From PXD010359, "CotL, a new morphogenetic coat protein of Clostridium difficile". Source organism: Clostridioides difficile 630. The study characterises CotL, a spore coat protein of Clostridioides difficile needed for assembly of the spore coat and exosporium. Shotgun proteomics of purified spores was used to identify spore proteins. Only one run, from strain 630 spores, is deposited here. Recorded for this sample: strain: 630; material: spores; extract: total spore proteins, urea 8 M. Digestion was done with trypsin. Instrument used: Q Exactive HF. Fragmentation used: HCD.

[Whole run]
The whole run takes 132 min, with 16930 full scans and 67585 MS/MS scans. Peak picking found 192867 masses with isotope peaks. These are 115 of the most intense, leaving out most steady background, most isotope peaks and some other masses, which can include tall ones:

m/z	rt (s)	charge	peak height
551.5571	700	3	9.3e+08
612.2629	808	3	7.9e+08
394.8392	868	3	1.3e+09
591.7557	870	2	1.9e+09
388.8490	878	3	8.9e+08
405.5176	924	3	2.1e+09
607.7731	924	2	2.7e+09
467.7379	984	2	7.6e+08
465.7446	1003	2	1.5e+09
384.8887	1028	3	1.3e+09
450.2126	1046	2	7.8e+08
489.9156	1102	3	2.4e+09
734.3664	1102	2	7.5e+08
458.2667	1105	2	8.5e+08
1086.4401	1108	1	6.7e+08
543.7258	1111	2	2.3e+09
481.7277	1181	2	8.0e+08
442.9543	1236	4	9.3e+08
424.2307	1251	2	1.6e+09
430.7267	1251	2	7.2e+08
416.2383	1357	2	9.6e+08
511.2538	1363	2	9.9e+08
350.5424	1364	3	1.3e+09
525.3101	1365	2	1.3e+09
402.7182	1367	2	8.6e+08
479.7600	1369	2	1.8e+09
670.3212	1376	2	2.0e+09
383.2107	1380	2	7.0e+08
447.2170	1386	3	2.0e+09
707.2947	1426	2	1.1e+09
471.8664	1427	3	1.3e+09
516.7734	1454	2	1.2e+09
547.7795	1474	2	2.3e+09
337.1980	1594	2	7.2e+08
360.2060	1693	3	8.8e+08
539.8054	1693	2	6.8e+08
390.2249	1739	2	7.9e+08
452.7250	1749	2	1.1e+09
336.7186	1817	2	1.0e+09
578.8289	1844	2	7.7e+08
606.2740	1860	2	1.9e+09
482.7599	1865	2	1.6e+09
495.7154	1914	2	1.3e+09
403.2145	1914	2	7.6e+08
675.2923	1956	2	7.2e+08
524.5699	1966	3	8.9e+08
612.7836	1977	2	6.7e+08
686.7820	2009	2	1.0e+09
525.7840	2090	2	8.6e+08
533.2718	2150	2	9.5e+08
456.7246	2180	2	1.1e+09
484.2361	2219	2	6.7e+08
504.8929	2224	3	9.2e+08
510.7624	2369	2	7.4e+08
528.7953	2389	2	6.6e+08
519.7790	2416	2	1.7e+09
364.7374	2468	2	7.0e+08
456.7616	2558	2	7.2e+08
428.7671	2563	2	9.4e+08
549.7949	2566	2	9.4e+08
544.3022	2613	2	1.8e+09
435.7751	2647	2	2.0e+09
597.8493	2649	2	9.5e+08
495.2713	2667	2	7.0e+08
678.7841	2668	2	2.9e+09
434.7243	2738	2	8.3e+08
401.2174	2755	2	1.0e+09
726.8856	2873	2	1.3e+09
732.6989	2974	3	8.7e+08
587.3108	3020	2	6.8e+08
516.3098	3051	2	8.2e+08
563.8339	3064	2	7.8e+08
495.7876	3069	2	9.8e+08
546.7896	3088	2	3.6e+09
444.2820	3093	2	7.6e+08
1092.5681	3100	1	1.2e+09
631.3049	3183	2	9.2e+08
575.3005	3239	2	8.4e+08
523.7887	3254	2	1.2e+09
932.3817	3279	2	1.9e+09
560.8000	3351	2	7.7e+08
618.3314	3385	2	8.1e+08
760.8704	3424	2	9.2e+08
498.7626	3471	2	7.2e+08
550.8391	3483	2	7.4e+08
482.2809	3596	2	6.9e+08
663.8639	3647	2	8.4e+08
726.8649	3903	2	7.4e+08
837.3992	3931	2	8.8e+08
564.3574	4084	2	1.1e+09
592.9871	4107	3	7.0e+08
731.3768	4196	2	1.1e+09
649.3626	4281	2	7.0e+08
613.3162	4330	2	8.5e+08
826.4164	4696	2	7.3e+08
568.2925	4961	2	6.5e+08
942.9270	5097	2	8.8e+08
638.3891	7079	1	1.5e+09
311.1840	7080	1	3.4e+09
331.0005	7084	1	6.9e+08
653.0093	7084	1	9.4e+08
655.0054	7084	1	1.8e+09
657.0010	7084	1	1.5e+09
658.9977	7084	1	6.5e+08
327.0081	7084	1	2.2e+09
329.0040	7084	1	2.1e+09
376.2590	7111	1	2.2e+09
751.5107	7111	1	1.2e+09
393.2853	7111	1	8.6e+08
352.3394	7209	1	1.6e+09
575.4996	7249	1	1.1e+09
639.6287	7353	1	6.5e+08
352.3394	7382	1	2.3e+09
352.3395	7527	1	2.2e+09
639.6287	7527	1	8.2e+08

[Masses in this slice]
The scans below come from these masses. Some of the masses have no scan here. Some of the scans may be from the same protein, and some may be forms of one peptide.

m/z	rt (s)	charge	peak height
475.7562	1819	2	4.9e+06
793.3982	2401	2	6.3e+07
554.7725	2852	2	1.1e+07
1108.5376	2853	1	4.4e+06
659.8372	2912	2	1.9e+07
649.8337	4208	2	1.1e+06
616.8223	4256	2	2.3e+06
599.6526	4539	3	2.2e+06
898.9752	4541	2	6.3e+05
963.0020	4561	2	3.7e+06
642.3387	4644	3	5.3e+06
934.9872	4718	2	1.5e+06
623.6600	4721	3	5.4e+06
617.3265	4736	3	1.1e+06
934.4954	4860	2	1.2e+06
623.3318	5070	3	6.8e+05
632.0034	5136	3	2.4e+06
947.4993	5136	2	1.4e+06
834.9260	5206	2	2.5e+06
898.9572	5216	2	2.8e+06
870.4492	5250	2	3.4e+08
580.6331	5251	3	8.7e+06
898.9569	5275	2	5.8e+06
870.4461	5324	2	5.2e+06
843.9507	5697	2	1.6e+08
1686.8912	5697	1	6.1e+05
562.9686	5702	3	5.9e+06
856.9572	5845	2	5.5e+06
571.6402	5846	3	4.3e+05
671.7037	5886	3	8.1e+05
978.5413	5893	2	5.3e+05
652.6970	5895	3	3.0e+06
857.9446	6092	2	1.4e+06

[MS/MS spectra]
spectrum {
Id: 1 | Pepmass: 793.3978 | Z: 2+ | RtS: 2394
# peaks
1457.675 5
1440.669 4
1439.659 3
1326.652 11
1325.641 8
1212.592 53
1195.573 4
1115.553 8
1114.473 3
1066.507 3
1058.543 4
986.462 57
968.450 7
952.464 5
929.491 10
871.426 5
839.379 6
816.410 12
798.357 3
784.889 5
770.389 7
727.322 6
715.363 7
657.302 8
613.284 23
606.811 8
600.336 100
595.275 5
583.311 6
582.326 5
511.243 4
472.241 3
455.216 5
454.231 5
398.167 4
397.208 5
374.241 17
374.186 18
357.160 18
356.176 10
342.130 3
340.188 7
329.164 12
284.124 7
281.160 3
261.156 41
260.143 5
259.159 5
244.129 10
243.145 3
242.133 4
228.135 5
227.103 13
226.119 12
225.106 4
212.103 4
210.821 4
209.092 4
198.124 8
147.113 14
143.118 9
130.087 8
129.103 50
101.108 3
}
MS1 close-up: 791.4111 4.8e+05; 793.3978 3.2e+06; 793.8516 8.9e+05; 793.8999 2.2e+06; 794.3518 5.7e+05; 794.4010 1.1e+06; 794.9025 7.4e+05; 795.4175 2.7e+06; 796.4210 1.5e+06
Matched peaks:
y1 +K	147.113
y2 +N	261.156
y3 +I	374.241
y5 +PE	600.336
y6 +D	715.363
y7 +T	816.410
y8 +L	929.491
y9 +E	1058.543
y10 +G	1115.553
y11++ +P	606.811
y12 +N	1326.652
b2 +KM	260.143
b3 +N	374.186
b6 +PGE	657.302
b7 +L	770.389
b8 +T	871.426
b9 +D	986.462
b12 +PEI	1325.641
y1-H2O	129.103
y1-NH3	130.087
y2-H2O	243.145
y2-NH3	244.129
y5-H2O	582.326
y5-NH3	583.311
y11-NH3	1195.573
y13-NH3	1440.669
b2-H2O	242.133
b3-H2O	356.176
b3-NH3	357.160
b9-H2O	968.450
a1	101.108
parent-NH3++	784.889
int. PE-H2O	209.092
int. NP	212.103
int. PE	227.103
int. IN	228.135
int. PGE	284.124
int. PEI	340.188
int. DPE	342.130
int. PGEL	397.208
int. NPGE	398.167
int. PEIN	454.231
int. DPEI	455.216
int. PGELTD	613.284
Hits:
1) KMNPGELTDPEINK [99%]

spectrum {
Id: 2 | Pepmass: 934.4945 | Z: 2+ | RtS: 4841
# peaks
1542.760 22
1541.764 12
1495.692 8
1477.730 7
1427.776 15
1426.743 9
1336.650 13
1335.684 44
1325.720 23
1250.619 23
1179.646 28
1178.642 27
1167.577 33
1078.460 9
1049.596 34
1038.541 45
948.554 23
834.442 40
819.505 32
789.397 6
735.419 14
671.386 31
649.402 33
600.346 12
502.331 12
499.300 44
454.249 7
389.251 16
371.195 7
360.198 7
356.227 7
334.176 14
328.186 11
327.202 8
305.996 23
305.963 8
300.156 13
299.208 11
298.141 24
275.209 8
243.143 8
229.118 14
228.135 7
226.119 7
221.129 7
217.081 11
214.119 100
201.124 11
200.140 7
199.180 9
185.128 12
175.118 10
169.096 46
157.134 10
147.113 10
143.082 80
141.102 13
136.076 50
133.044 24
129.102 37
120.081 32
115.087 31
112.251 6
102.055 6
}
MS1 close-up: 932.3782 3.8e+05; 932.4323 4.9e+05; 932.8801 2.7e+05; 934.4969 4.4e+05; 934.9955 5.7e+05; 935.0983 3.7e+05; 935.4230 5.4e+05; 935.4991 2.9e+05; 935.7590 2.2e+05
Matched peaks:
y1 +K	147.113
y2 +K	275.209
y3 +N	389.251
y4 +L	502.331
y5 +F	649.402
y7 +GL	819.505
y8 +E	948.554
y9 +T	1049.596
y10 +E	1178.642
y11 +F	1325.720
y12 +T	1426.743
y13 +D	1541.764
b2 +AA	143.082
b3 +A	214.119
b4 +L	327.202
y1-H2O	129.102
a2	115.087
a4	299.208
int. ALD	300.156
int. LNK	356.227
int. AALD	371.195
imm E	102.055
imm F	120.081
y10 iso1	1179.646
Hits:
1) AAALDTFETEGLFLNKK [99%]

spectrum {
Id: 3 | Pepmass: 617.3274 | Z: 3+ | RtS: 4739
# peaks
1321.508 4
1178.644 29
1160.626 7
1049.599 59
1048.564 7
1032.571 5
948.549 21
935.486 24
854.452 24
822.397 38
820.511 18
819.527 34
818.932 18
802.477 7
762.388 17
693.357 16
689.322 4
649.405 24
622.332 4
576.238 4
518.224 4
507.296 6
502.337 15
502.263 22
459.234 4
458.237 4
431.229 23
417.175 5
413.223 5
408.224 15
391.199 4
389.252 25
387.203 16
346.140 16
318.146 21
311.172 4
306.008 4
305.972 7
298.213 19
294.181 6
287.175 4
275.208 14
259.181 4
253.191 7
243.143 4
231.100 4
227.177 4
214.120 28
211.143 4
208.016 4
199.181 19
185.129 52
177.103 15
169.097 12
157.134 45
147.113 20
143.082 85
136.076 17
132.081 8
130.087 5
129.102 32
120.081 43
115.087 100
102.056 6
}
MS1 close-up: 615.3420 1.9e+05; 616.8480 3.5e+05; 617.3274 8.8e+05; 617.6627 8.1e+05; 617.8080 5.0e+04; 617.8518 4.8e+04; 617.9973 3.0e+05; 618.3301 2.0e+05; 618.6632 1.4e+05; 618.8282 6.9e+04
Compared with scan 2, this peptide measures about 18.01 Da lighter. Recurring here: scan 2's y1, y2, y3, y4, y5, y8, y9 and y10.
Matched peaks:
y1 +K	147.113
y2 +K	275.208
y3 +N	389.252
y4 +L	502.337
y5 +F	649.405
y8 +EGL	948.549
y9 +T	1049.599
y10 +E	1178.644
y13++ +D[Dehydrated]TF	762.388
y14++ +L	818.932
y15++ +A	854.452
b2 +AA	143.082
b3 +A	214.120
y1-H2O	129.102
y1-NH3	130.087
y7-NH3	802.477
y9-NH3	1032.571
y10-H2O	1160.626
a2	115.087
int. AL-CO	157.134
int. AL	185.129
int. ET	231.100
int. NK	243.143
int. D[Dehydrated]TF	346.140
imm E	102.056
imm F	120.081
Hits:
1) AAALD[Dehydrated]TFETEGLFLNKK [75%]
2) AAALDT[Dehydrated]FETEGLFLNKK [10%]
The doubt is over which residue is modified.

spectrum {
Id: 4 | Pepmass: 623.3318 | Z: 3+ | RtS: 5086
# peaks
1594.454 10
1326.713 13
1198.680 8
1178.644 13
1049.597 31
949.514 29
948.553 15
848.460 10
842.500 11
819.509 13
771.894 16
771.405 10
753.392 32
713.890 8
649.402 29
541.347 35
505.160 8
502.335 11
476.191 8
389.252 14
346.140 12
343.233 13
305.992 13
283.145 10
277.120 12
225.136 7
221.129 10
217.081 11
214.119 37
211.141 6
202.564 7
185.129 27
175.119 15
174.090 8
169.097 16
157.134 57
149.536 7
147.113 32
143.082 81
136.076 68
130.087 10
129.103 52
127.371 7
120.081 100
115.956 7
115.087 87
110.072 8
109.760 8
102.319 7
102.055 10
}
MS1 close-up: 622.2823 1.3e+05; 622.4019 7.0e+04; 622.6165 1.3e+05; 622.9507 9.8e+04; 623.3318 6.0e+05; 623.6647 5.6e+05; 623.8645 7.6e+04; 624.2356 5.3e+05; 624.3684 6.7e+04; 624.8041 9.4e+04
The same neutral mass as scan 2, in a different charge state, but 4 min later. The peaks in common include that scan's y1, y3, y4, y5, y7, y8, y9 and y10.
Matched peaks:
y1 +K	147.113
y3 +NK	389.252
y4 +L	502.335
y5 +F	649.402
y7 +GL	819.509
y8 +E	948.553
y9 +T	1049.597
y10 +E	1178.644
y12++ +TF	713.890
y13++ +D	771.405
b2 +AA	143.082
b3 +A	214.119
y1-H2O	129.103
y1-NH3	130.087
a2	115.087
int. AL-CO	157.134
int. AL	185.129
int. DT	217.081
int. FE	277.120
imm E	102.055
imm F	120.081
Hits:
1) AAALDTFETEGLFLNKK [99%]

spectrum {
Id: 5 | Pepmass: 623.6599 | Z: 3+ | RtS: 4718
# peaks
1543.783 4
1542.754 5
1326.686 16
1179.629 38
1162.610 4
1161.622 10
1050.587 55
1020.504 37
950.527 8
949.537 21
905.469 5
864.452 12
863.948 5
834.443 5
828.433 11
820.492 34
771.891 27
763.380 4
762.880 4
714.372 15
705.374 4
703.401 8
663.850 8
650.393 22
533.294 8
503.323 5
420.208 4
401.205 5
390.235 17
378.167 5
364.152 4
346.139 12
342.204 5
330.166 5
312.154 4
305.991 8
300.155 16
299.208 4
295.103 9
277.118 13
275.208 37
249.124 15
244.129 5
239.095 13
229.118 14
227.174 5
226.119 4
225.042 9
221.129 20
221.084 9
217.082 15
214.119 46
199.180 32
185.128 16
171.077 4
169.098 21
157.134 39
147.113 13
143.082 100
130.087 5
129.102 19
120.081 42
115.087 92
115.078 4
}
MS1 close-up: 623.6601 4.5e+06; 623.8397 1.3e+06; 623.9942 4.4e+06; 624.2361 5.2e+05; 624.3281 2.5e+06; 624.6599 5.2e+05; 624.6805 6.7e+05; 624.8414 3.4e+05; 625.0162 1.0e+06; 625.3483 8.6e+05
Relative to scan 2, the neutral mass is about 0.98 Da heavier. The peaks in common include that scan's b2, b3, y1 and y2. Moved by the same mass: that scan's y3 to 390.235, y4 to 503.323, y5 to 650.393, y7 to 820.492, y8 to 949.537.
Matched peaks:
y1 +K	147.113
y2 +K	275.208
y3 +N[Deamidated]	390.235
y4 +L	503.323
y5 +F	650.393
y7 +GL	820.492
y8 +E	949.537
y9 +T	1050.587
y10 +E	1179.629
y11 +F	1326.686
y11++	663.850
y12++ +T	714.372
y13 +D	1542.754
y13++	771.891
y14++ +L	828.433
y15++ +A	863.948
b2 +AA	143.082
b3 +A	214.119
y1-H2O	129.102
y1-NH3	130.087
y10-H2O	1161.622
y10-NH3	1162.610
y12-H2O++	705.374
y13-H2O++	762.880
y13-NH3++	763.380
a2	115.087
int. AL-CO	157.134
int. AL	185.128
int. DT	217.082
int. TF-CO	221.129
int. LD	229.118
int. N[Deamidated]K	244.129
int. TF	249.124
int. FE	277.118
int. ALD	300.155
int. LDT-H2O	312.154
int. LDT	330.166
int. DTF-H2O	346.139
int. DTF	364.152
int. TFE	378.167
int. ALDT	401.205
imm F	120.081
Hits:
1) AAALDTFETEGLFLN[Deamidated]KK [99%]

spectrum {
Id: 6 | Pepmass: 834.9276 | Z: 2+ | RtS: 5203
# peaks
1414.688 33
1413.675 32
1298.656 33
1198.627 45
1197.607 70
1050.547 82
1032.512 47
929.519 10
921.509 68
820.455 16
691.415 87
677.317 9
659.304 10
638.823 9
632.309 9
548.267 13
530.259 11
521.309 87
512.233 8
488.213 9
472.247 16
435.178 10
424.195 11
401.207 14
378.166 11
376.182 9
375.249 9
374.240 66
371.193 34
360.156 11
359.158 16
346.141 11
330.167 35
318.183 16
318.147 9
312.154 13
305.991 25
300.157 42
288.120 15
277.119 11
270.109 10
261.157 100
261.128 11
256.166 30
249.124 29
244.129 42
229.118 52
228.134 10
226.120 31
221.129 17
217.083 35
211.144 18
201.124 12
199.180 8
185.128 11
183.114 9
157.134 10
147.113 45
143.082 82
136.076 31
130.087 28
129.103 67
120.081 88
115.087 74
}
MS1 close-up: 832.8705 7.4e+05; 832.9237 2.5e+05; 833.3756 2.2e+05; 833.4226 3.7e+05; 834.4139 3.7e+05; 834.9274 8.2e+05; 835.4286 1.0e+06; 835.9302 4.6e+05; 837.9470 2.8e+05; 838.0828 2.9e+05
Matched peaks:
y1 +K	147.113
y2 +N	261.157
y3 +L	374.240
y4 +F	521.309
y6 +GL	691.415
y7 +E	820.455
y8 +T	921.509
y9 +E	1050.547
y10 +F	1197.607
y11 +T	1298.656
b2 +AA	143.082
b3 +L	256.166
b4 +D	371.193
y1-H2O	129.103
y1-NH3	130.087
y2-NH3	244.129
a2	115.087
int. AL-CO	157.134
int. AL	185.128
int. LD-CO	201.124
int. DT	217.083
int. TF-CO	221.129
int. LN	228.134
int. LD	229.118
int. TF	249.124
int. TEG-H2O	270.109
int. FE	277.119
int. TEG	288.120
int. ALD	300.157
int. LDT-H2O	312.154
int. GLF	318.183
int. LDT	330.167
int. TFE-H2O	360.156
int. TFE	378.166
imm F	120.081
Hits:
1) AALDTFETEGLFLNK [99%]

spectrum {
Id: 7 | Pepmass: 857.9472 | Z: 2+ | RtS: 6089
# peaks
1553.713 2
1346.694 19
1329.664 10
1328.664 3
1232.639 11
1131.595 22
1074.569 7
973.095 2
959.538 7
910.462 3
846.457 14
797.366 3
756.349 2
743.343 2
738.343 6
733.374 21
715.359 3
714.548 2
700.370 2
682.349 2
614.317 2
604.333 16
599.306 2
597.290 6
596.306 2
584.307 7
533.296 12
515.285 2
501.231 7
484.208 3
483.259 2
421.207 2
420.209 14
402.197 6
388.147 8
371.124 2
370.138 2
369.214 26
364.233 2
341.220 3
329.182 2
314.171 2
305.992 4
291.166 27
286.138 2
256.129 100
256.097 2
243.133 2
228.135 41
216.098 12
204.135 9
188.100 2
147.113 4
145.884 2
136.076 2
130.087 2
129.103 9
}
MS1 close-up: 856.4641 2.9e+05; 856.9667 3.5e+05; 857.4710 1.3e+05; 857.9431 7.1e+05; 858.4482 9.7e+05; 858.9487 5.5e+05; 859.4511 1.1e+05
Matched peaks:
y1 +K	147.113
y2 +G	204.135
y3 +S	291.166
y4 +E	420.209
y5 +L	533.296
y6 +A	604.333
y7 +E	733.374
y8 +I	846.457
y9 +L	959.538
y10 +D	1074.569
y11 +G	1131.595
y12 +T	1232.639
y13 +N	1346.694
b3 +[Formyl]-GGL	256.129
b4 +I	369.214
b5 +N	483.259
b6 +T	584.307
b8 +GD	756.349
y1-H2O	129.103
y1-NH3	130.087
y4-H2O	402.197
y5-H2O	515.285
y7-H2O	715.359
y13-H2O	1328.664
y13-NH3	1329.664
b8-H2O	738.343
a3	228.135
a4	341.220
int. NT	216.098
int. IE	243.133
int. GDL	286.138
int. IEA	314.171
int. INT	329.182
int. NTGD	388.147
Hits:
1) [Formyl]-GGLINTGDLIEALESGK [85%]

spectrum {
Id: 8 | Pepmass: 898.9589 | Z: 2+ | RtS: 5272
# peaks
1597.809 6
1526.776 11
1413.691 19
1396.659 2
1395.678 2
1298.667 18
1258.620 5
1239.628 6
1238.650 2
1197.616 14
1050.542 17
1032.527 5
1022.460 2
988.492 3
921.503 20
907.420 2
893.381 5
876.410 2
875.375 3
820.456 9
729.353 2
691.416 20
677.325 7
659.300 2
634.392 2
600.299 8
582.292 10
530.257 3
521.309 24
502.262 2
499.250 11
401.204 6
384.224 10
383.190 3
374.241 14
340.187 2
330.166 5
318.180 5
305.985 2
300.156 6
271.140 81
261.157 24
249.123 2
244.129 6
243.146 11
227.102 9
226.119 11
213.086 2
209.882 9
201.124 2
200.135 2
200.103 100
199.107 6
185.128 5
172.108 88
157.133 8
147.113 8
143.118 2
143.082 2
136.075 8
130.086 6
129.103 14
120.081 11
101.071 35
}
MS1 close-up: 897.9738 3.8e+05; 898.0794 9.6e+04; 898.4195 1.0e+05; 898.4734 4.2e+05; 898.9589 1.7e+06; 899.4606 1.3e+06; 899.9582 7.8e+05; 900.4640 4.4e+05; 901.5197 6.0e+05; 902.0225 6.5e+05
Relative to scan 6, this peptide measures about 128.06 Da heavier. The peaks in common include scan 6's y3, y4, y6, y7, y8, y9, y10 and y11. Shifted by that mass: scan 6's b2 to 271.140 (b3 here), b3 to 384.224 (b4 here), b4 to 499.250 (b5 here).
Matched peaks:
y1 +K	147.113
y2 +N	261.157
y3 +L	374.241
y4 +F	521.309
y5 +L	634.392
y6 +G	691.416
y7 +E	820.456
y8 +T	921.503
y9 +E	1050.542
y10 +F	1197.616
y11 +T	1298.667
y12 +D	1413.691
y13 +L	1526.776
y14 +A	1597.809
b2 +[Carbamidomethyl]-AA	200.103
b3 +A	271.140
b4 +L	384.224
b5 +D	499.250
b6 +T	600.299
b8 +FE	876.410
y1-H2O	129.103
y1-NH3	130.086
y2-NH3	244.129
y9-H2O	1032.527
y12-H2O	1395.678
y12-NH3	1396.659
b6-H2O	582.292
b7-H2O	729.353
a1	101.071
a2	172.108
a3	243.146
int. AA	143.082
int. AL-CO	157.133
int. AL	185.128
int. TF	249.123
int. ALD	300.156
int. GLF	318.180
int. LDT	330.166
int. ALDT	401.204
imm F	120.081
Hits:
1) [Carbamidomethyl]-AAALDTFETEGLFLNK [70%]

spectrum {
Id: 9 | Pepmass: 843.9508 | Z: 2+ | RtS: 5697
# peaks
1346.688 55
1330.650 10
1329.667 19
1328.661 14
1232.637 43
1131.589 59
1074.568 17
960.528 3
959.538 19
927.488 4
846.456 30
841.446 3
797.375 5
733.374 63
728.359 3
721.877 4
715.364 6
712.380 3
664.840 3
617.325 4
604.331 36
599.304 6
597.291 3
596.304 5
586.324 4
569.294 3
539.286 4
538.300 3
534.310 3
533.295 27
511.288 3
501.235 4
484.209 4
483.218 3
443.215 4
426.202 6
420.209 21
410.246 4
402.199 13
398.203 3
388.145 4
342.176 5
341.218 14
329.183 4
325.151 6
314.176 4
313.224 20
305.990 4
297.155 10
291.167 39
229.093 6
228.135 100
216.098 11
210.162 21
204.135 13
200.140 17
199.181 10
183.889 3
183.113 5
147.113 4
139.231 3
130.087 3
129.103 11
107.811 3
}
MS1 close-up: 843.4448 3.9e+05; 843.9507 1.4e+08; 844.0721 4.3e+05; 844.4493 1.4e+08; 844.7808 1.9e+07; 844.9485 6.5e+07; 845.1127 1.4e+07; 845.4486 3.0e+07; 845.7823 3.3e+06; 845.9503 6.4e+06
Compared with scan 7, the neutral mass is about 27.99 Da lighter. Shared peaks include scan 7's y6, y7, y8, y9, y10, y11, y12 and y13. Moved by the same mass: scan 7's b3 to 228.135, b4 to 341.218, b8 to 728.359.
Matched peaks:
y1 +K	147.113
y2 +G	204.135
y3 +S	291.167
y4 +E	420.209
y5 +L	533.295
y6 +A	604.331
y7 +E	733.374
y8 +I	846.456
y9 +L	959.538
y10 +D	1074.568
y11 +G	1131.589
y12 +T	1232.637
y13 +N	1346.688
b3 +GGL	228.135
b4 +I	341.218
b8	728.359
b9 +L	841.446
y1-H2O	129.103
y1-NH3	130.087
y4-H2O	402.199
y6-H2O	586.324
y7-H2O	715.364
y13-H2O	1328.661
y13-NH3	1329.667
y13-H2O++	664.840
y14-NH3++	721.877
b6-H2O	538.300
b6-NH3	539.286
b7-NH3	596.304
a3	200.140
a4	313.224
int. NT	216.098
int. INT	329.183
int. NTGD	388.145
int. EALE	443.215
Hits:
1) GGLINTGDLIEALESGK [99%]

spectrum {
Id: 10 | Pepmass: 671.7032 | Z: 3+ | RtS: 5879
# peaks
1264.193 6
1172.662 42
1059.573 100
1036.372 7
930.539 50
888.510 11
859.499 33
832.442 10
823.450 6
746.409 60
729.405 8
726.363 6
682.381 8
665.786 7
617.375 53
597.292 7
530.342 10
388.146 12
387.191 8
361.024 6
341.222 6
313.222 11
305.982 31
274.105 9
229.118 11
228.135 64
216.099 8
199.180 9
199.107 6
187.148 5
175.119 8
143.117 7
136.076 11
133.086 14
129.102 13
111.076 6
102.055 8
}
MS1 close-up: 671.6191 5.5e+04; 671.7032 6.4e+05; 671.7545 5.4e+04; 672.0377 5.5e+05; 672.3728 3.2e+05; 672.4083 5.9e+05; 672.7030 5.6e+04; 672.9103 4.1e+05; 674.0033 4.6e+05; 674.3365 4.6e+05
Against scan 9, this peptide measures about 326.20 Da heavier. Shared peaks include scan 9's b3 and b4. Shifted by that mass: scan 9's y2 to 530.342 (y4 here), y3 to 617.375 (y5 here), y4 to 746.409 (y6 here), y5 to 859.499 (y7 here), y6 to 930.539 (y8 here).
Matched peaks:
y1 +R	175.119
y4 +GK[Carbamidomethyl]I	530.342
y5 +S	617.375
y6 +E	746.409
y7 +L	859.499
y8 +A	930.539
y9 +E	1059.573
y10 +I	1172.662
y13++ +GDL	729.405
b3 +GGL	228.135
b4 +I	341.222
a4	313.222
int. NT	216.099
int. DL	229.118
int. TGD	274.105
int. TGDL	387.191
int. NTGD	388.146
imm E	102.055
Hits:
1) GGLINTGDLIEALESGK[Carbamidomethyl]IR [70%]

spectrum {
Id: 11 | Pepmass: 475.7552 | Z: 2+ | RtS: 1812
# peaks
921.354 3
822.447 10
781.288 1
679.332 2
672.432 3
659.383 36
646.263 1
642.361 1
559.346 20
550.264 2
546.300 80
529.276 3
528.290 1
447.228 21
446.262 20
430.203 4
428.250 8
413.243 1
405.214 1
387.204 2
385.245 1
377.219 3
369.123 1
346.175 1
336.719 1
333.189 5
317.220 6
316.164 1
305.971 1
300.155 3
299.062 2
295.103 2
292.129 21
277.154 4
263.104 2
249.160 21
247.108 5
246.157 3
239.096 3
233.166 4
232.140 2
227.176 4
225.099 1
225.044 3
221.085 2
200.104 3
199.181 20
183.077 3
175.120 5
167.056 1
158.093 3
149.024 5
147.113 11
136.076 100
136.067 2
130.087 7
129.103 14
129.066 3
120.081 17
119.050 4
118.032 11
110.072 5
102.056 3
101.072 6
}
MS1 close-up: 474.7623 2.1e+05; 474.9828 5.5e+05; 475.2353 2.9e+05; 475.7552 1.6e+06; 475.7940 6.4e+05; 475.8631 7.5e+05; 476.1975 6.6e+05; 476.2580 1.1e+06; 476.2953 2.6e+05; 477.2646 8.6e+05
Matched peaks:
y1 +R	175.120
y2 +G	232.140
y3 +T	333.189
y4 +N	447.228
y5 +V	546.300
y6 +I	659.383
y7 +Y	822.447
b2 +GA	129.066
b3 +Y	292.129
b4 +I	405.214
y1-NH3	158.093
y3-NH3	316.164
y4-NH3	430.203
y5-H2O	528.290
y5-NH3	529.276
y6-NH3	642.361
b4-H2O	387.204
a2	101.072
a4	377.219
int. YI-CO	249.160
int. YI	277.154
int. IVNT	428.250
imm Y	136.076
Hits:
1) GAYIVNTGR [99%]

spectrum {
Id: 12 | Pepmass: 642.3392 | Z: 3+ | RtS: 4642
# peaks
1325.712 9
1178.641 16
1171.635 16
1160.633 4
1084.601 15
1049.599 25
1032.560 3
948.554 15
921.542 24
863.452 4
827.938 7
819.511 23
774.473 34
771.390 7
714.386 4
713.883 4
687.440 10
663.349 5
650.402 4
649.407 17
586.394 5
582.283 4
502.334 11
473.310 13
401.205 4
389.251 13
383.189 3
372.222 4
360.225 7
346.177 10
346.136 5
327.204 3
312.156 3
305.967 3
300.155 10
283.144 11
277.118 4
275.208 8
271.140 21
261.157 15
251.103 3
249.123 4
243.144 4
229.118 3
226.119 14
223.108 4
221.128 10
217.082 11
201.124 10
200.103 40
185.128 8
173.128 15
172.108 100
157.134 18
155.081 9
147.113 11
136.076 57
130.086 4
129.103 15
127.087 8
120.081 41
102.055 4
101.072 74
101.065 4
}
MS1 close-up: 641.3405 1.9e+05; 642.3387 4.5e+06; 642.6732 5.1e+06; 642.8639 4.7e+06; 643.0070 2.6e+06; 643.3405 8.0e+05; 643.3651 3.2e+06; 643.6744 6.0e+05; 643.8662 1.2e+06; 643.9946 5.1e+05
Against scan 2, this peptide measures about 57.02 Da heavier. The peaks in common include that scan's y3, y4, y5, y7, y8, y9, y10 and y11. Shifted by that mass: that scan's b2 to 200.103, b3 to 271.140.
Matched peaks:
y1 +K	147.113
y2 +K	275.208
y3 +N	389.251
y4 +L	502.334
y5 +F	649.407
y7 +GL	819.511
y8 +E	948.554
y9 +T	1049.599
y10 +E	1178.641
y11 +F	1325.712
y12++ +T	713.883
y13++ +D	771.390
y14++ +L	827.938
y15++ +A	863.452
b2 +[Carbamidomethyl]-AA	200.103
b3 +A	271.140
y1-H2O	129.103
y1-NH3	130.086
y3-NH3	372.222
y10-H2O	1160.633
b6-H2O	582.283
a1	101.072
a2	172.108
a3	243.144
int. AL-CO	157.134
int. AL	185.128
int. LD-CO	201.124
int. DT	217.082
int. TF-CO	221.128
int. LD	229.118
int. TF	249.123
int. FE	277.118
int. ALD	300.155
int. ALDT	401.205
imm E	102.055
imm F	120.081
y12++ iso1	714.386
Hits:
1) [Carbamidomethyl]-AAALDTFETEGLFLNKK [70%]

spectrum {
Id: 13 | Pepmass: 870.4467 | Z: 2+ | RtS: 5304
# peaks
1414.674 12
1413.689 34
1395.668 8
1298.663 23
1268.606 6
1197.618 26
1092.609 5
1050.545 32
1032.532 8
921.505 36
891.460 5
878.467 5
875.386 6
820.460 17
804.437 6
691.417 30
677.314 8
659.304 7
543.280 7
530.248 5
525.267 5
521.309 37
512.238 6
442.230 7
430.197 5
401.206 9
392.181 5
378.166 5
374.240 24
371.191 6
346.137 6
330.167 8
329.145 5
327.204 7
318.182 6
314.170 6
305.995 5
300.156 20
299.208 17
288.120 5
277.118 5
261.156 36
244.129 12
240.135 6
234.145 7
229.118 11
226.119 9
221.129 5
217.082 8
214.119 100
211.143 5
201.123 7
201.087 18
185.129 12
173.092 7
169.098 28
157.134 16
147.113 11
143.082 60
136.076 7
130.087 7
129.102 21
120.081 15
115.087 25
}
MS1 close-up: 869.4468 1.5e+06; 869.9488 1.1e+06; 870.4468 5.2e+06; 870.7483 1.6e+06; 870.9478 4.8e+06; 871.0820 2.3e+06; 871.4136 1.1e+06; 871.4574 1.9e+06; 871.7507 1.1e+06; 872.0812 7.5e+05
Against scan 6, the neutral mass is about 71.04 Da heavier. Shared peaks include scan 6's y3, y4, y6, y7, y8, y9, y10 and y11. Shifted by that mass: that scan's b3 to 327.204 (b4 here), b4 to 442.230 (b5 here).
Matched peaks:
y1 +K	147.113
y2 +N	261.156
y3 +L	374.240
y4 +F	521.309
y6 +GL	691.417
y7 +E	820.460
y8 +T	921.505
y9 +E	1050.545
y10 +F	1197.618
y11 +T	1298.663
y12 +D	1413.689
b2 +AA	143.082
b3 +A	214.119
b4 +L	327.204
b5 +D	442.230
b6 +T	543.280
y1-H2O	129.102
y1-NH3	130.087
y2-NH3	244.129
y9-H2O	1032.532
y12-H2O	1395.668
b6-H2O	525.267
a2	115.087
a4	299.208
int. AL-CO	157.134
int. AL	185.129
int. LD-CO	201.123
int. DT	217.082
int. LD	229.118
int. FE	277.118
int. TEG	288.120
int. ALD	300.156
int. GLF	318.182
int. LDT	330.167
int. AALD	371.191
int. TFE	378.166
int. ALDT	401.206
imm F	120.081
Hits:
1) AAALDTFETEGLFLNK [99%]

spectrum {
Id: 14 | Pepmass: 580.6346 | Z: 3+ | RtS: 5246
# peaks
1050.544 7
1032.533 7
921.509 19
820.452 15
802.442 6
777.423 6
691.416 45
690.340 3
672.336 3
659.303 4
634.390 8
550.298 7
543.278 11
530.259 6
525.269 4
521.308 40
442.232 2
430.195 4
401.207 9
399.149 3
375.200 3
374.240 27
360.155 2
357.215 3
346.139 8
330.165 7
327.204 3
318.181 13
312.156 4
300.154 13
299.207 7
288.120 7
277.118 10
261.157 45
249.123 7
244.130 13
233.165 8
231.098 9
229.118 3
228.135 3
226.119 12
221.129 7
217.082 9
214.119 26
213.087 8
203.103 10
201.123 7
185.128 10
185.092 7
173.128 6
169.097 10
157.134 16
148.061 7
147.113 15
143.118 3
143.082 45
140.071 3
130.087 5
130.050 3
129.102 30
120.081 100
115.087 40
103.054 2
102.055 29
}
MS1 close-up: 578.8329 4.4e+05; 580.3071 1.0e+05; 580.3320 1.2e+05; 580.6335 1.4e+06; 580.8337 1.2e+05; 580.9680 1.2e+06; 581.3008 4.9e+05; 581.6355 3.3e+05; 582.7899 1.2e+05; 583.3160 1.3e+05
The same neutral mass as scan 13, at another charge. The peaks in common include that scan's y1, y2, y3, y4, y6, y7, y8 and y9.
Matched peaks:
y1 +K	147.113
y2 +N	261.157
y3 +L	374.240
y4 +F	521.308
y5 +L	634.390
y6 +G	691.416
y7 +E	820.452
y8 +T	921.509
y9 +E	1050.544
b2 +AA	143.082
b3 +A	214.119
b4 +L	327.204
b5 +D	442.232
b6 +T	543.278
b7 +F	690.340
y1-H2O	129.102
y1-NH3	130.087
y2-NH3	244.130
y3-NH3	357.215
y7-H2O	802.442
y9-H2O	1032.533
b6-H2O	525.269
b7-H2O	672.336
a2	115.087
a4	299.207
int. AL-CO	157.134
int. AL	185.128
int. LD-CO	201.123
int. ET-CO	203.103
int. ET-H2O	213.087
int. DT	217.082
int. TF-CO	221.129
int. LN	228.135
int. LD	229.118
int. ET	231.098
int. TF	249.123
int. FE	277.118
int. TEG	288.120
int. ALD	300.154
int. LDT-H2O	312.156
int. GLF	318.181
int. LDT	330.165
imm E	102.055
imm F	120.081
Hits:
1) AAALDTFETEGLFLNK [99%]

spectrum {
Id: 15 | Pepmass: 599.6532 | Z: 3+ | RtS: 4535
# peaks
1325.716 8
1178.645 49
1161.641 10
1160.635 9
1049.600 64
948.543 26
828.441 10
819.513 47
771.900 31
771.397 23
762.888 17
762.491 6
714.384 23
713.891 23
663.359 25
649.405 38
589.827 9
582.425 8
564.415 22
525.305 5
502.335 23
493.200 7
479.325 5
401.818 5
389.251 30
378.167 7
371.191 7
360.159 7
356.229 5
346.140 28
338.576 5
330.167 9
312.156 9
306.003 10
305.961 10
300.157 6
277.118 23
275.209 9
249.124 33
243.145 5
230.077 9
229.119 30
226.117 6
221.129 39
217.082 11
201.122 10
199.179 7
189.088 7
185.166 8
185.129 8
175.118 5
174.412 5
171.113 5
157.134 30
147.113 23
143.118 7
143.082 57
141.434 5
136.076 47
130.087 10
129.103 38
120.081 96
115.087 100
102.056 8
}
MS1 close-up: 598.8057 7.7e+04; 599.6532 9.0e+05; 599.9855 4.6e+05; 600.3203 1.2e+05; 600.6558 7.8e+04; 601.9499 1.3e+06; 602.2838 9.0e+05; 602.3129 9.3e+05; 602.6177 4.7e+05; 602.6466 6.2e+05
Against scan 4, the neutral mass is about 71.04 Da lighter. Recurring here: that scan's y3, y4, y5, y7, y9, y10, y12++ and y13++.
Matched peaks:
y1 +K	147.113
y2 +K	275.209
y3 +N	389.251
y4 +L	502.335
y5 +F	649.405
y6 +L	762.491
y7 +G	819.513
y9 +TE	1049.600
y9++	525.305
y10 +E	1178.645
y10++	589.827
y11 +F	1325.716
y11++	663.359
y12++ +T	713.891
y13++ +D	771.397
b2 +AA	143.082
b4 +LD	371.191
y1-H2O	129.103
y1-NH3	130.087
y10-H2O	1160.635
y13-NH3++	762.888
a2	115.087
int. GL-CO	143.118
int. AL-CO	157.134
int. GL	171.113
int. AL	185.129
int. DT-CO	189.088
int. LD-CO	201.122
int. DT	217.082
int. TF-CO	221.129
int. LD	229.119
int. NK	243.145
int. TF	249.124
int. FE	277.118
int. ALD	300.157
int. LDT-H2O	312.156
int. LDT	330.167
int. LNK	356.229
int. TFE-H2O	360.159
int. TFE	378.167
imm E	102.056
imm F	120.081
y13++ iso1	771.900
y10-H2O iso1	1161.641
Hits:
1) AALDTFETEGLFLNKK [99%]

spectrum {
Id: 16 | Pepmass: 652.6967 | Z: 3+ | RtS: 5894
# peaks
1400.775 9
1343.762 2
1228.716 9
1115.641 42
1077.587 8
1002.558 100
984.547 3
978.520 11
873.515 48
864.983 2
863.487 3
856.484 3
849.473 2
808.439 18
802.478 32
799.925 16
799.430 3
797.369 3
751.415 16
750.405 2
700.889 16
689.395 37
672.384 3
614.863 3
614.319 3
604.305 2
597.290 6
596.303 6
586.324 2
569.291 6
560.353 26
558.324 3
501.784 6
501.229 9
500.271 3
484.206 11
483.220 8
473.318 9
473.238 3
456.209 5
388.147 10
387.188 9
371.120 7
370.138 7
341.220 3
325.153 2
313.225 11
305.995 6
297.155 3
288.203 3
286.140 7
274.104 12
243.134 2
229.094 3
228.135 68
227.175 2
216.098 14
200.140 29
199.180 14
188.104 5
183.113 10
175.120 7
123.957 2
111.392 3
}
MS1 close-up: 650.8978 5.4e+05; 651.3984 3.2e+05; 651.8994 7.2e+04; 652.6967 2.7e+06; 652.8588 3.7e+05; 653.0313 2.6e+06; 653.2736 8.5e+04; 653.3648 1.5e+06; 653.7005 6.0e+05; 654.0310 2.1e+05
Compared with scan 9, the neutral mass is about 269.18 Da heavier. Shared peaks include scan 9's b3 and b4. Moved by the same mass: scan 9's y2 to 473.318 (y4 here), y3 to 560.353 (y5 here), y4 to 689.395 (y6 here), y5 to 802.478 (y7 here), y6 to 873.515 (y8 here).
Matched peaks:
y1 +R	175.120
y2 +I	288.203
y4 +GK	473.318
y5 +S	560.353
y6 +E	689.395
y7 +L	802.478
y8 +A	873.515
y9 +E	1002.558
y9++	501.784
y10 +I	1115.641
y10++	558.324
y11 +L	1228.716
y11++	614.863
y12 +D	1343.762
y12++	672.384
y13 +G	1400.775
y13++	700.889
y14++ +T	751.415
y15++ +N	808.439
y16++ +I	864.983
b3 +GGL	228.135
b4 +I	341.220
y8-NH3	856.484
y9-H2O	984.547
y15-H2O++	799.430
y15-NH3++	799.925
b7-NH3	596.303
a3	200.140
a4	313.225
int. NT-CO	188.104
int. LI-CO	199.180
int. NT	216.098
int. LI	227.175
int. IE	243.134
int. TGD	274.104
int. GDL	286.140
int. TGDL	387.188
int. NTGD	388.147
Hits:
1) GGLINTGDLIEALESGKIR [99%]

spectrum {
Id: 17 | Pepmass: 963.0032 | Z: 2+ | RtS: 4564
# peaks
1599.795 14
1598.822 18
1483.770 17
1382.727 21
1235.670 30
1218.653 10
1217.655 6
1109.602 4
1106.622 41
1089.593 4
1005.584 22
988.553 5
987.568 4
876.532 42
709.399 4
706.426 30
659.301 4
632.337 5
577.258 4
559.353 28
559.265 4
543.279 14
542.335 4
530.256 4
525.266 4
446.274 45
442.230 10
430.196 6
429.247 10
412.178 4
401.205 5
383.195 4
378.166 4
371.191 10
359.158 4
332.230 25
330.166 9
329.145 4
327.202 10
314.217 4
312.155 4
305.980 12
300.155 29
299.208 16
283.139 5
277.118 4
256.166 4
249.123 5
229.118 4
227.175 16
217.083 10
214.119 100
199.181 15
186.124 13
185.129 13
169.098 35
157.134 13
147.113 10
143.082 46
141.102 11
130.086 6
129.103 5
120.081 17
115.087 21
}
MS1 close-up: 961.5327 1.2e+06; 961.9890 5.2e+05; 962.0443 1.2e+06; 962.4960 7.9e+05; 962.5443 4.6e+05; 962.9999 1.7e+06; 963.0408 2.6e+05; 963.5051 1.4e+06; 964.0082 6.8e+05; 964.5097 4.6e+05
Compared with scan 2, this peptide measures about 57.02 Da heavier. Shared peaks include that scan's b2, b3, b4 and y1. Shifted by that mass: scan 2's y2 to 332.230, y3 to 446.274, y4 to 559.353, y5 to 706.426, y7 to 876.532.
Matched peaks:
y1 +K	147.113
y2 +K[Carbamidomethyl]	332.230
y3 +N	446.274
y4 +L	559.353
y5 +F	706.426
y7 +GL	876.532
y8 +E	1005.584
y9 +T	1106.622
y10 +E	1235.670
y11 +F	1382.727
y12 +T	1483.770
y13 +D	1598.822
b2 +AA	143.082
b3 +A	214.119
b4 +L	327.202
b5 +D	442.230
b6 +T	543.279
y1-H2O	129.103
y1-NH3	130.086
y2-H2O	314.217
y3-NH3	429.247
y4-NH3	542.335
y8-H2O	987.568
y8-NH3	988.553
y9-NH3	1089.593
y10-H2O	1217.655
y10-NH3	1218.653
b6-H2O	525.266
a2	115.087
a3	186.124
a4	299.208
int. AL-CO	157.134
int. AL	185.129
int. DT	217.083
int. LD	229.118
int. TF	249.123
int. AAL	256.166
int. FE	277.118
int. ALD	300.155
int. LDT-H2O	312.155
int. LDT	330.166
int. AALD	371.191
int. TFE	378.166
int. ALDT	401.205
imm F	120.081
Hits:
1) AAALDTFETEGLFLNK[Carbamidomethyl]K [90%]

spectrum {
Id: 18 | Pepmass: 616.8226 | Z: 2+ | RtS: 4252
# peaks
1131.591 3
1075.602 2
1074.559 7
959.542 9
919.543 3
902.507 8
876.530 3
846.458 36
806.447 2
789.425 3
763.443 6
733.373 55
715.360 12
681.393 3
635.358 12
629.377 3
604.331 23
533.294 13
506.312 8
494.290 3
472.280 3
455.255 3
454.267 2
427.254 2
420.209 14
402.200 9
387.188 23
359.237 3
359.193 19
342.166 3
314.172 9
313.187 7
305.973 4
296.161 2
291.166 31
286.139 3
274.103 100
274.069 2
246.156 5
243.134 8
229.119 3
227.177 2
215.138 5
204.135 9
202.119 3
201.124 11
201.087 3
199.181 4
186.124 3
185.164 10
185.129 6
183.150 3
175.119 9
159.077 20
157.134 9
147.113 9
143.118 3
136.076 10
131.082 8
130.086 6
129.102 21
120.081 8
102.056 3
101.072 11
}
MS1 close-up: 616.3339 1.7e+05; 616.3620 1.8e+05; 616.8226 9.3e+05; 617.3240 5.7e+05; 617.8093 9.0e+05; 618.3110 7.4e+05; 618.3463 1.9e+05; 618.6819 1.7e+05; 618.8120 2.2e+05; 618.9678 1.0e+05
Relative to scan 9, the neutral mass is about 454.26 Da lighter. Shared peaks include that scan's y4, y5, y6, y7, y8, y9, y10 and y11. Moved by the same mass: scan 9's b8 to 274.103 (b3 here), b9 to 387.188 (b4 here).
Matched peaks:
y1 +K	147.113
y2 +G	204.135
y3 +S	291.166
y4 +E	420.209
y5 +L	533.294
y6 +A	604.331
y7 +E	733.373
y8 +I	846.458
y9 +L	959.542
y10 +D	1074.559
y11 +G	1131.591
b2 +TG	159.077
b3 +D	274.103
b4 +L	387.188
y1-H2O	129.102
y1-NH3	130.086
y2-H2O	186.124
y4-H2O	402.200
y7-H2O	715.360
a2	131.082
a4	359.193
int. AL-CO	157.134
int. AL	185.129
int. LI-CO	199.181
int. EA	201.087
int. DL-CO	201.124
int. IE-CO	215.138
int. LI	227.177
int. DL	229.119
int. IE	243.134
int. GDL	286.139
int. IEA-H2O	296.161
int. IEA	314.172
int. LIEA	427.254
imm E	102.056
Hits:
1) TGDLIEALESGK [99%]

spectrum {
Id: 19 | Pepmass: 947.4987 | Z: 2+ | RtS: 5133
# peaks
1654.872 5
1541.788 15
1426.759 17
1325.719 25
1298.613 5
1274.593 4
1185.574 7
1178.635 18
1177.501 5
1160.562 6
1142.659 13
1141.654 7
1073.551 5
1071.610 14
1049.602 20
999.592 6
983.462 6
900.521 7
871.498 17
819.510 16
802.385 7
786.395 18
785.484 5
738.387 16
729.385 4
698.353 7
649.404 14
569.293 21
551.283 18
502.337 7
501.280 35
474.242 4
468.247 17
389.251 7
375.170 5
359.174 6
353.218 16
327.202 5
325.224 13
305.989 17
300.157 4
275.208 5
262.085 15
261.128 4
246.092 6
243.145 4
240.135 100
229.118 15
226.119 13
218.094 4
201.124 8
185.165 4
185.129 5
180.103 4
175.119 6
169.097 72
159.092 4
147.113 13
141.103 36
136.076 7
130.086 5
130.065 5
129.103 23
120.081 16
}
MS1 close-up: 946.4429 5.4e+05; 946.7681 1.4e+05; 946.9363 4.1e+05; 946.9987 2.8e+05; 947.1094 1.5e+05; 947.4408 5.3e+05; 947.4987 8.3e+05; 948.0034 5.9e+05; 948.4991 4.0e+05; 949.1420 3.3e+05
Against scan 2, this peptide measures about 26.01 Da heavier. The peaks in common include scan 2's y4, y5, y7, y9, y10, y11, y12 and y13. Shifted by that mass: that scan's b3 to 240.135, b4 to 353.218.
Matched peaks:
y1 +K	147.113
y2 +K	275.208
y3 +N	389.251
y4 +L	502.337
y5 +F	649.404
y7 +GL	819.510
y9 +TE	1049.602
y10 +E	1178.635
y11 +F	1325.719
y12 +T	1426.759
y13 +D	1541.788
y14 +L	1654.872
b2 +[Delta:H(2)C(2)]-AA	169.097
b3 +A	240.135
b4 +L	353.218
b5 +D	468.247
b6 +T	569.293
y1-H2O	129.103
y1-NH3	130.086
b6-H2O	551.283
b7-H2O	698.353
a2	141.103
a4	325.224
int. AL	185.129
int. LD-CO	201.124
int. LD	229.118
int. NK	243.145
int. ALD	300.157
imm F	120.081
Hits:
1) [Delta:H(2)C(2)]-AAALDTFETEGLFLNKK [90%]

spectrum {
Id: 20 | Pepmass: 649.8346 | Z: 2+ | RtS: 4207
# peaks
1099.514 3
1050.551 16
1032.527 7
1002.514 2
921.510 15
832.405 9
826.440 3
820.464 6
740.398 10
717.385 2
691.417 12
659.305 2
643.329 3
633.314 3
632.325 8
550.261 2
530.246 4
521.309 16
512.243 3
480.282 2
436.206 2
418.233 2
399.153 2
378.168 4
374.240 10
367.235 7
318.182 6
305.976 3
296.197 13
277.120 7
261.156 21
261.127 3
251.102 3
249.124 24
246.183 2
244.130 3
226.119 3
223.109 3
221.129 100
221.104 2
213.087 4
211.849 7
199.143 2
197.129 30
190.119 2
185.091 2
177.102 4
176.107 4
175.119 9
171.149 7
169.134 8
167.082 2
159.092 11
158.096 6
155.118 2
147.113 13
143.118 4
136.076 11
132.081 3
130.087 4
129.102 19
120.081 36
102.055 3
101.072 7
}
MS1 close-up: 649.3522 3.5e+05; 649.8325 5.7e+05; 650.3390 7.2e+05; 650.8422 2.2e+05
Against scan 6, the neutral mass is about 370.19 Da lighter. Recurring here: scan 6's y1, y2, y3, y4, y6, y7, y8 and y9.
Matched peaks:
y1 +K	147.113
y2 +N	261.156
y3 +L	374.240
y4 +F	521.309
y6 +GL	691.417
y7 +E	820.464
y8 +T	921.510
y9 +E	1050.551
b2 +TF	249.124
b3 +E	378.168
y1-H2O	129.102
y1-NH3	130.087
y2-NH3	244.130
a2	221.129
int. FE	277.120
int. GLF	318.182
imm E	102.055
imm F	120.081
Hits:
1) TFETEGLFLNK [99%]

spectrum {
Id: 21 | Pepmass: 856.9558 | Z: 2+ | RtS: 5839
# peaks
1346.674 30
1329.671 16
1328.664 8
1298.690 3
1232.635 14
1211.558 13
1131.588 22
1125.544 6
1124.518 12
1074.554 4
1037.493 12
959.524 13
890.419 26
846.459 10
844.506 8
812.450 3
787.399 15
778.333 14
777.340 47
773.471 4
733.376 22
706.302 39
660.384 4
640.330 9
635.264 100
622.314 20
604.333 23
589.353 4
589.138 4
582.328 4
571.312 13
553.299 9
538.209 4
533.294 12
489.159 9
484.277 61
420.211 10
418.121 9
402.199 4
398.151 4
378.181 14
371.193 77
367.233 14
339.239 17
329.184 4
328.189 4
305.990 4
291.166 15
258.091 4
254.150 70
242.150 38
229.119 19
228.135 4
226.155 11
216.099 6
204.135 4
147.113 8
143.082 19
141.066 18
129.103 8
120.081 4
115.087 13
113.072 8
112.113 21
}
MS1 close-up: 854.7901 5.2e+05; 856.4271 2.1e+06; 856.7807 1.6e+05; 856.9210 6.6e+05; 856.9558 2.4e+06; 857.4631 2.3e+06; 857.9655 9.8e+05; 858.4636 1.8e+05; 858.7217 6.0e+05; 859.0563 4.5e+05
Compared with scan 9, the neutral mass is about 26.01 Da heavier. The peaks in common include scan 9's y5, y6, y7, y8, y10, y11, y12 and y13. Moved by the same mass: that scan's b3 to 254.150, b4 to 367.233.
Matched peaks:
y1 +K	147.113
y2 +G	204.135
y3 +S	291.166
y4 +E	420.211
y5 +L	533.294
y6 +A	604.333
y7 +E	733.376
y8 +I	846.459
y10 +DL	1074.554
y11 +G	1131.588
y12 +T	1232.635
y13 +N	1346.674
b2 +[Delta:H(2)C(2)]-GG	141.066
b3 +L	254.150
b4 +I	367.233
b6 +NT	582.328
y1-H2O	129.103
y4-H2O	402.199
y13-H2O	1328.664
y13-NH3	1329.671
b7-NH3	622.314
a2	113.072
a3	226.155
a4	339.239
int. INT	329.184
Hits:
1) [Delta:H(2)C(2)]-GGLINTGDLIEALESGK [90%]

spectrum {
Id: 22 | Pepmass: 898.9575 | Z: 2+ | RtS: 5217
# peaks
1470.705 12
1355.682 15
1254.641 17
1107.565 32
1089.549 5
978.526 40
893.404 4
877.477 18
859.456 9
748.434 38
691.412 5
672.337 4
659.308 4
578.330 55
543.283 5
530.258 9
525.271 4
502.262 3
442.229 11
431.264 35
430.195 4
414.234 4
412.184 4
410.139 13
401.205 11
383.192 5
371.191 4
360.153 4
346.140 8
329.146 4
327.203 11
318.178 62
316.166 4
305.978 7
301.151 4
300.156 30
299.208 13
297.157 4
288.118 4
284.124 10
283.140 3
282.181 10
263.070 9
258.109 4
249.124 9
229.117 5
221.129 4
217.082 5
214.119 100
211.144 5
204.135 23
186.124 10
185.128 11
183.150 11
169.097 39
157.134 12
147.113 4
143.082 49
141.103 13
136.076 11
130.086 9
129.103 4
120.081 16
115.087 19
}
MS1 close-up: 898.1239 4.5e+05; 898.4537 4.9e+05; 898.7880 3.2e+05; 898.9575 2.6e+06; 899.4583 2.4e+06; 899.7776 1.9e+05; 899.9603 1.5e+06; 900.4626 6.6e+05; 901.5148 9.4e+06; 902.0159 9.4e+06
Matched peaks: no assignments
Hits: unassigned

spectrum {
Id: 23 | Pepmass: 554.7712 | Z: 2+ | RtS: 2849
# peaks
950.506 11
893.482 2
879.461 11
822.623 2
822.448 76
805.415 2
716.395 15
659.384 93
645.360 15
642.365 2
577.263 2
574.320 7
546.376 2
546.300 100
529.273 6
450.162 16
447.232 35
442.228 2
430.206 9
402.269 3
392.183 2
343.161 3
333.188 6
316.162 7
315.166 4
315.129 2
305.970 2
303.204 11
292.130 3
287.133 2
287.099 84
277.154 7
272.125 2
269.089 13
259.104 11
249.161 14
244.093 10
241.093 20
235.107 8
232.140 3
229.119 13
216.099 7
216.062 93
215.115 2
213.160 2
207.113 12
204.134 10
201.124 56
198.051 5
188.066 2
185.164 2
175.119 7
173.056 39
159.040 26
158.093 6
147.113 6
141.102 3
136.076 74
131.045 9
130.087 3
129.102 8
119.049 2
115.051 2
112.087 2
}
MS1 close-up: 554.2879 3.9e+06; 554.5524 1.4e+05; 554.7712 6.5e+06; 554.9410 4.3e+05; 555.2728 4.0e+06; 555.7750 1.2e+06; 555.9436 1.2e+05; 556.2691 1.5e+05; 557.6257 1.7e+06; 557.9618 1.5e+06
Relative to scan 11, this peptide measures about 158.03 Da heavier. Shared peaks include that scan's y1, y2, y3, y4, y5, y6 and y7. Moved by the same mass: scan 11's b2 to 287.099 (b3 here), b3 to 450.162 (b4 here).
Matched peaks:
y1 +R	175.119
y2 +G	232.140
y3 +T	333.188
y4 +N	447.232
y5 +V	546.300
y6 +I	659.384
y7 +Y	822.448
y8 +A	893.482
y9 +G	950.506
b1 +[Carbamyl]-D	159.040
b2 +G	216.062
b3 +A	287.099
b4 +Y	450.162
y1-NH3	158.093
y2-NH3	215.115
y3-NH3	316.162
y4-NH3	430.206
y5-NH3	529.273
y7-NH3	805.415
b2-H2O	198.051
b3-H2O	269.089
a1	131.045
a2	188.066
a3	259.104
int. IV-CO	185.164
int. AY-CO	207.113
int. IV	213.160
int. NT	216.099
int. AY	235.107
int. YI-CO	249.161
int. YI	277.154
int. GAY	292.130
int. VNT	315.166
imm R-NH3	112.087
imm Y	136.076
Hits:
1) [Carbamyl]-DGAYIVNTGR [90%]

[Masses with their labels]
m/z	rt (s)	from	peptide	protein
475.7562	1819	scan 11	GAYIVNTGR	ldhA
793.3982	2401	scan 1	KMNPGELTDPEINK	ldhA
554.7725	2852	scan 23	[Carbamyl]-DGAYIVNTGR	ldhA
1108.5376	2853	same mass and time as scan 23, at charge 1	[Carbamyl]-DGAYIVNTGR	ldhA
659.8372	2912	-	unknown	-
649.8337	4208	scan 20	TFETEGLFLNK	ldhA
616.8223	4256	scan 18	TGDLIEALESGK	ldhA
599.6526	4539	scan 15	AALDTFETEGLFLNKK	ldhA
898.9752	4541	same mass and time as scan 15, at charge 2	AALDTFETEGLFLNKK	ldhA
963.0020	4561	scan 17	AAALDTFETEGLFLNK[Carbamidomethyl]K	ldhA
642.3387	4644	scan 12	[Carbamidomethyl]-AAALDTFETEGLFLNKK (uncertain)	ldhA, if the peptide is right
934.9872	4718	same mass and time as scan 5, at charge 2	AAALDTFETEGLFLN[Deamidated]KK	ldhA
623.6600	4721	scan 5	AAALDTFETEGLFLN[Deamidated]KK	ldhA
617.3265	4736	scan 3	AAALD[Dehydrated]TFETEGLFLNKK (site uncertain)	ldhA
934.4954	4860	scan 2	AAALDTFETEGLFLNKK	ldhA
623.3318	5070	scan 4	AAALDTFETEGLFLNKK	ldhA
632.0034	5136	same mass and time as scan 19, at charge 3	[Delta:H(2)C(2)]-AAALDTFETEGLFLNKK	ldhA
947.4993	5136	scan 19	[Delta:H(2)C(2)]-AAALDTFETEGLFLNKK	ldhA
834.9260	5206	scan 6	AALDTFETEGLFLNK	ldhA
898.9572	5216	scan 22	unknown	-
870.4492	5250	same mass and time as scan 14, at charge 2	AAALDTFETEGLFLNK	ldhA
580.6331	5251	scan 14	AAALDTFETEGLFLNK	ldhA
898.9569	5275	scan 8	[Carbamidomethyl]-AAALDTFETEGLFLNK (uncertain)	ldhA, if the peptide is right
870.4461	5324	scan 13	AAALDTFETEGLFLNK	ldhA
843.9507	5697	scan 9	GGLINTGDLIEALESGK	ldhA
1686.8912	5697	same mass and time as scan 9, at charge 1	GGLINTGDLIEALESGK	ldhA
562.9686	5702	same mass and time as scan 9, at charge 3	GGLINTGDLIEALESGK	ldhA
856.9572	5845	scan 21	[Delta:H(2)C(2)]-GGLINTGDLIEALESGK	ldhA
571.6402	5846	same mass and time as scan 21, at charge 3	[Delta:H(2)C(2)]-GGLINTGDLIEALESGK	ldhA
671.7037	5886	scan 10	GGLINTGDLIEALESGK[Carbamidomethyl]IR (uncertain)	ldhA, if the peptide is right
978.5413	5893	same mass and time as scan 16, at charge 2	GGLINTGDLIEALESGKIR	ldhA
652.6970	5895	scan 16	GGLINTGDLIEALESGKIR	ldhA
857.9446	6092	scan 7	[Formyl]-GGLINTGDLIEALESGK	ldhA

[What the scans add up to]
- Scans 1, 2, 3, 4, 5, 6, 7, 9, 11, 13, 14, 15, 16, 17, 18, 19, 20, 21 and 23: 11 peptides of D-2-hydroxyacid dehydrogenase (NAD(+)) (ldhA, Q5U922). These scans cover residues 228-286 of its 332 residues. Scans 8, 10 and 12 may belong here too.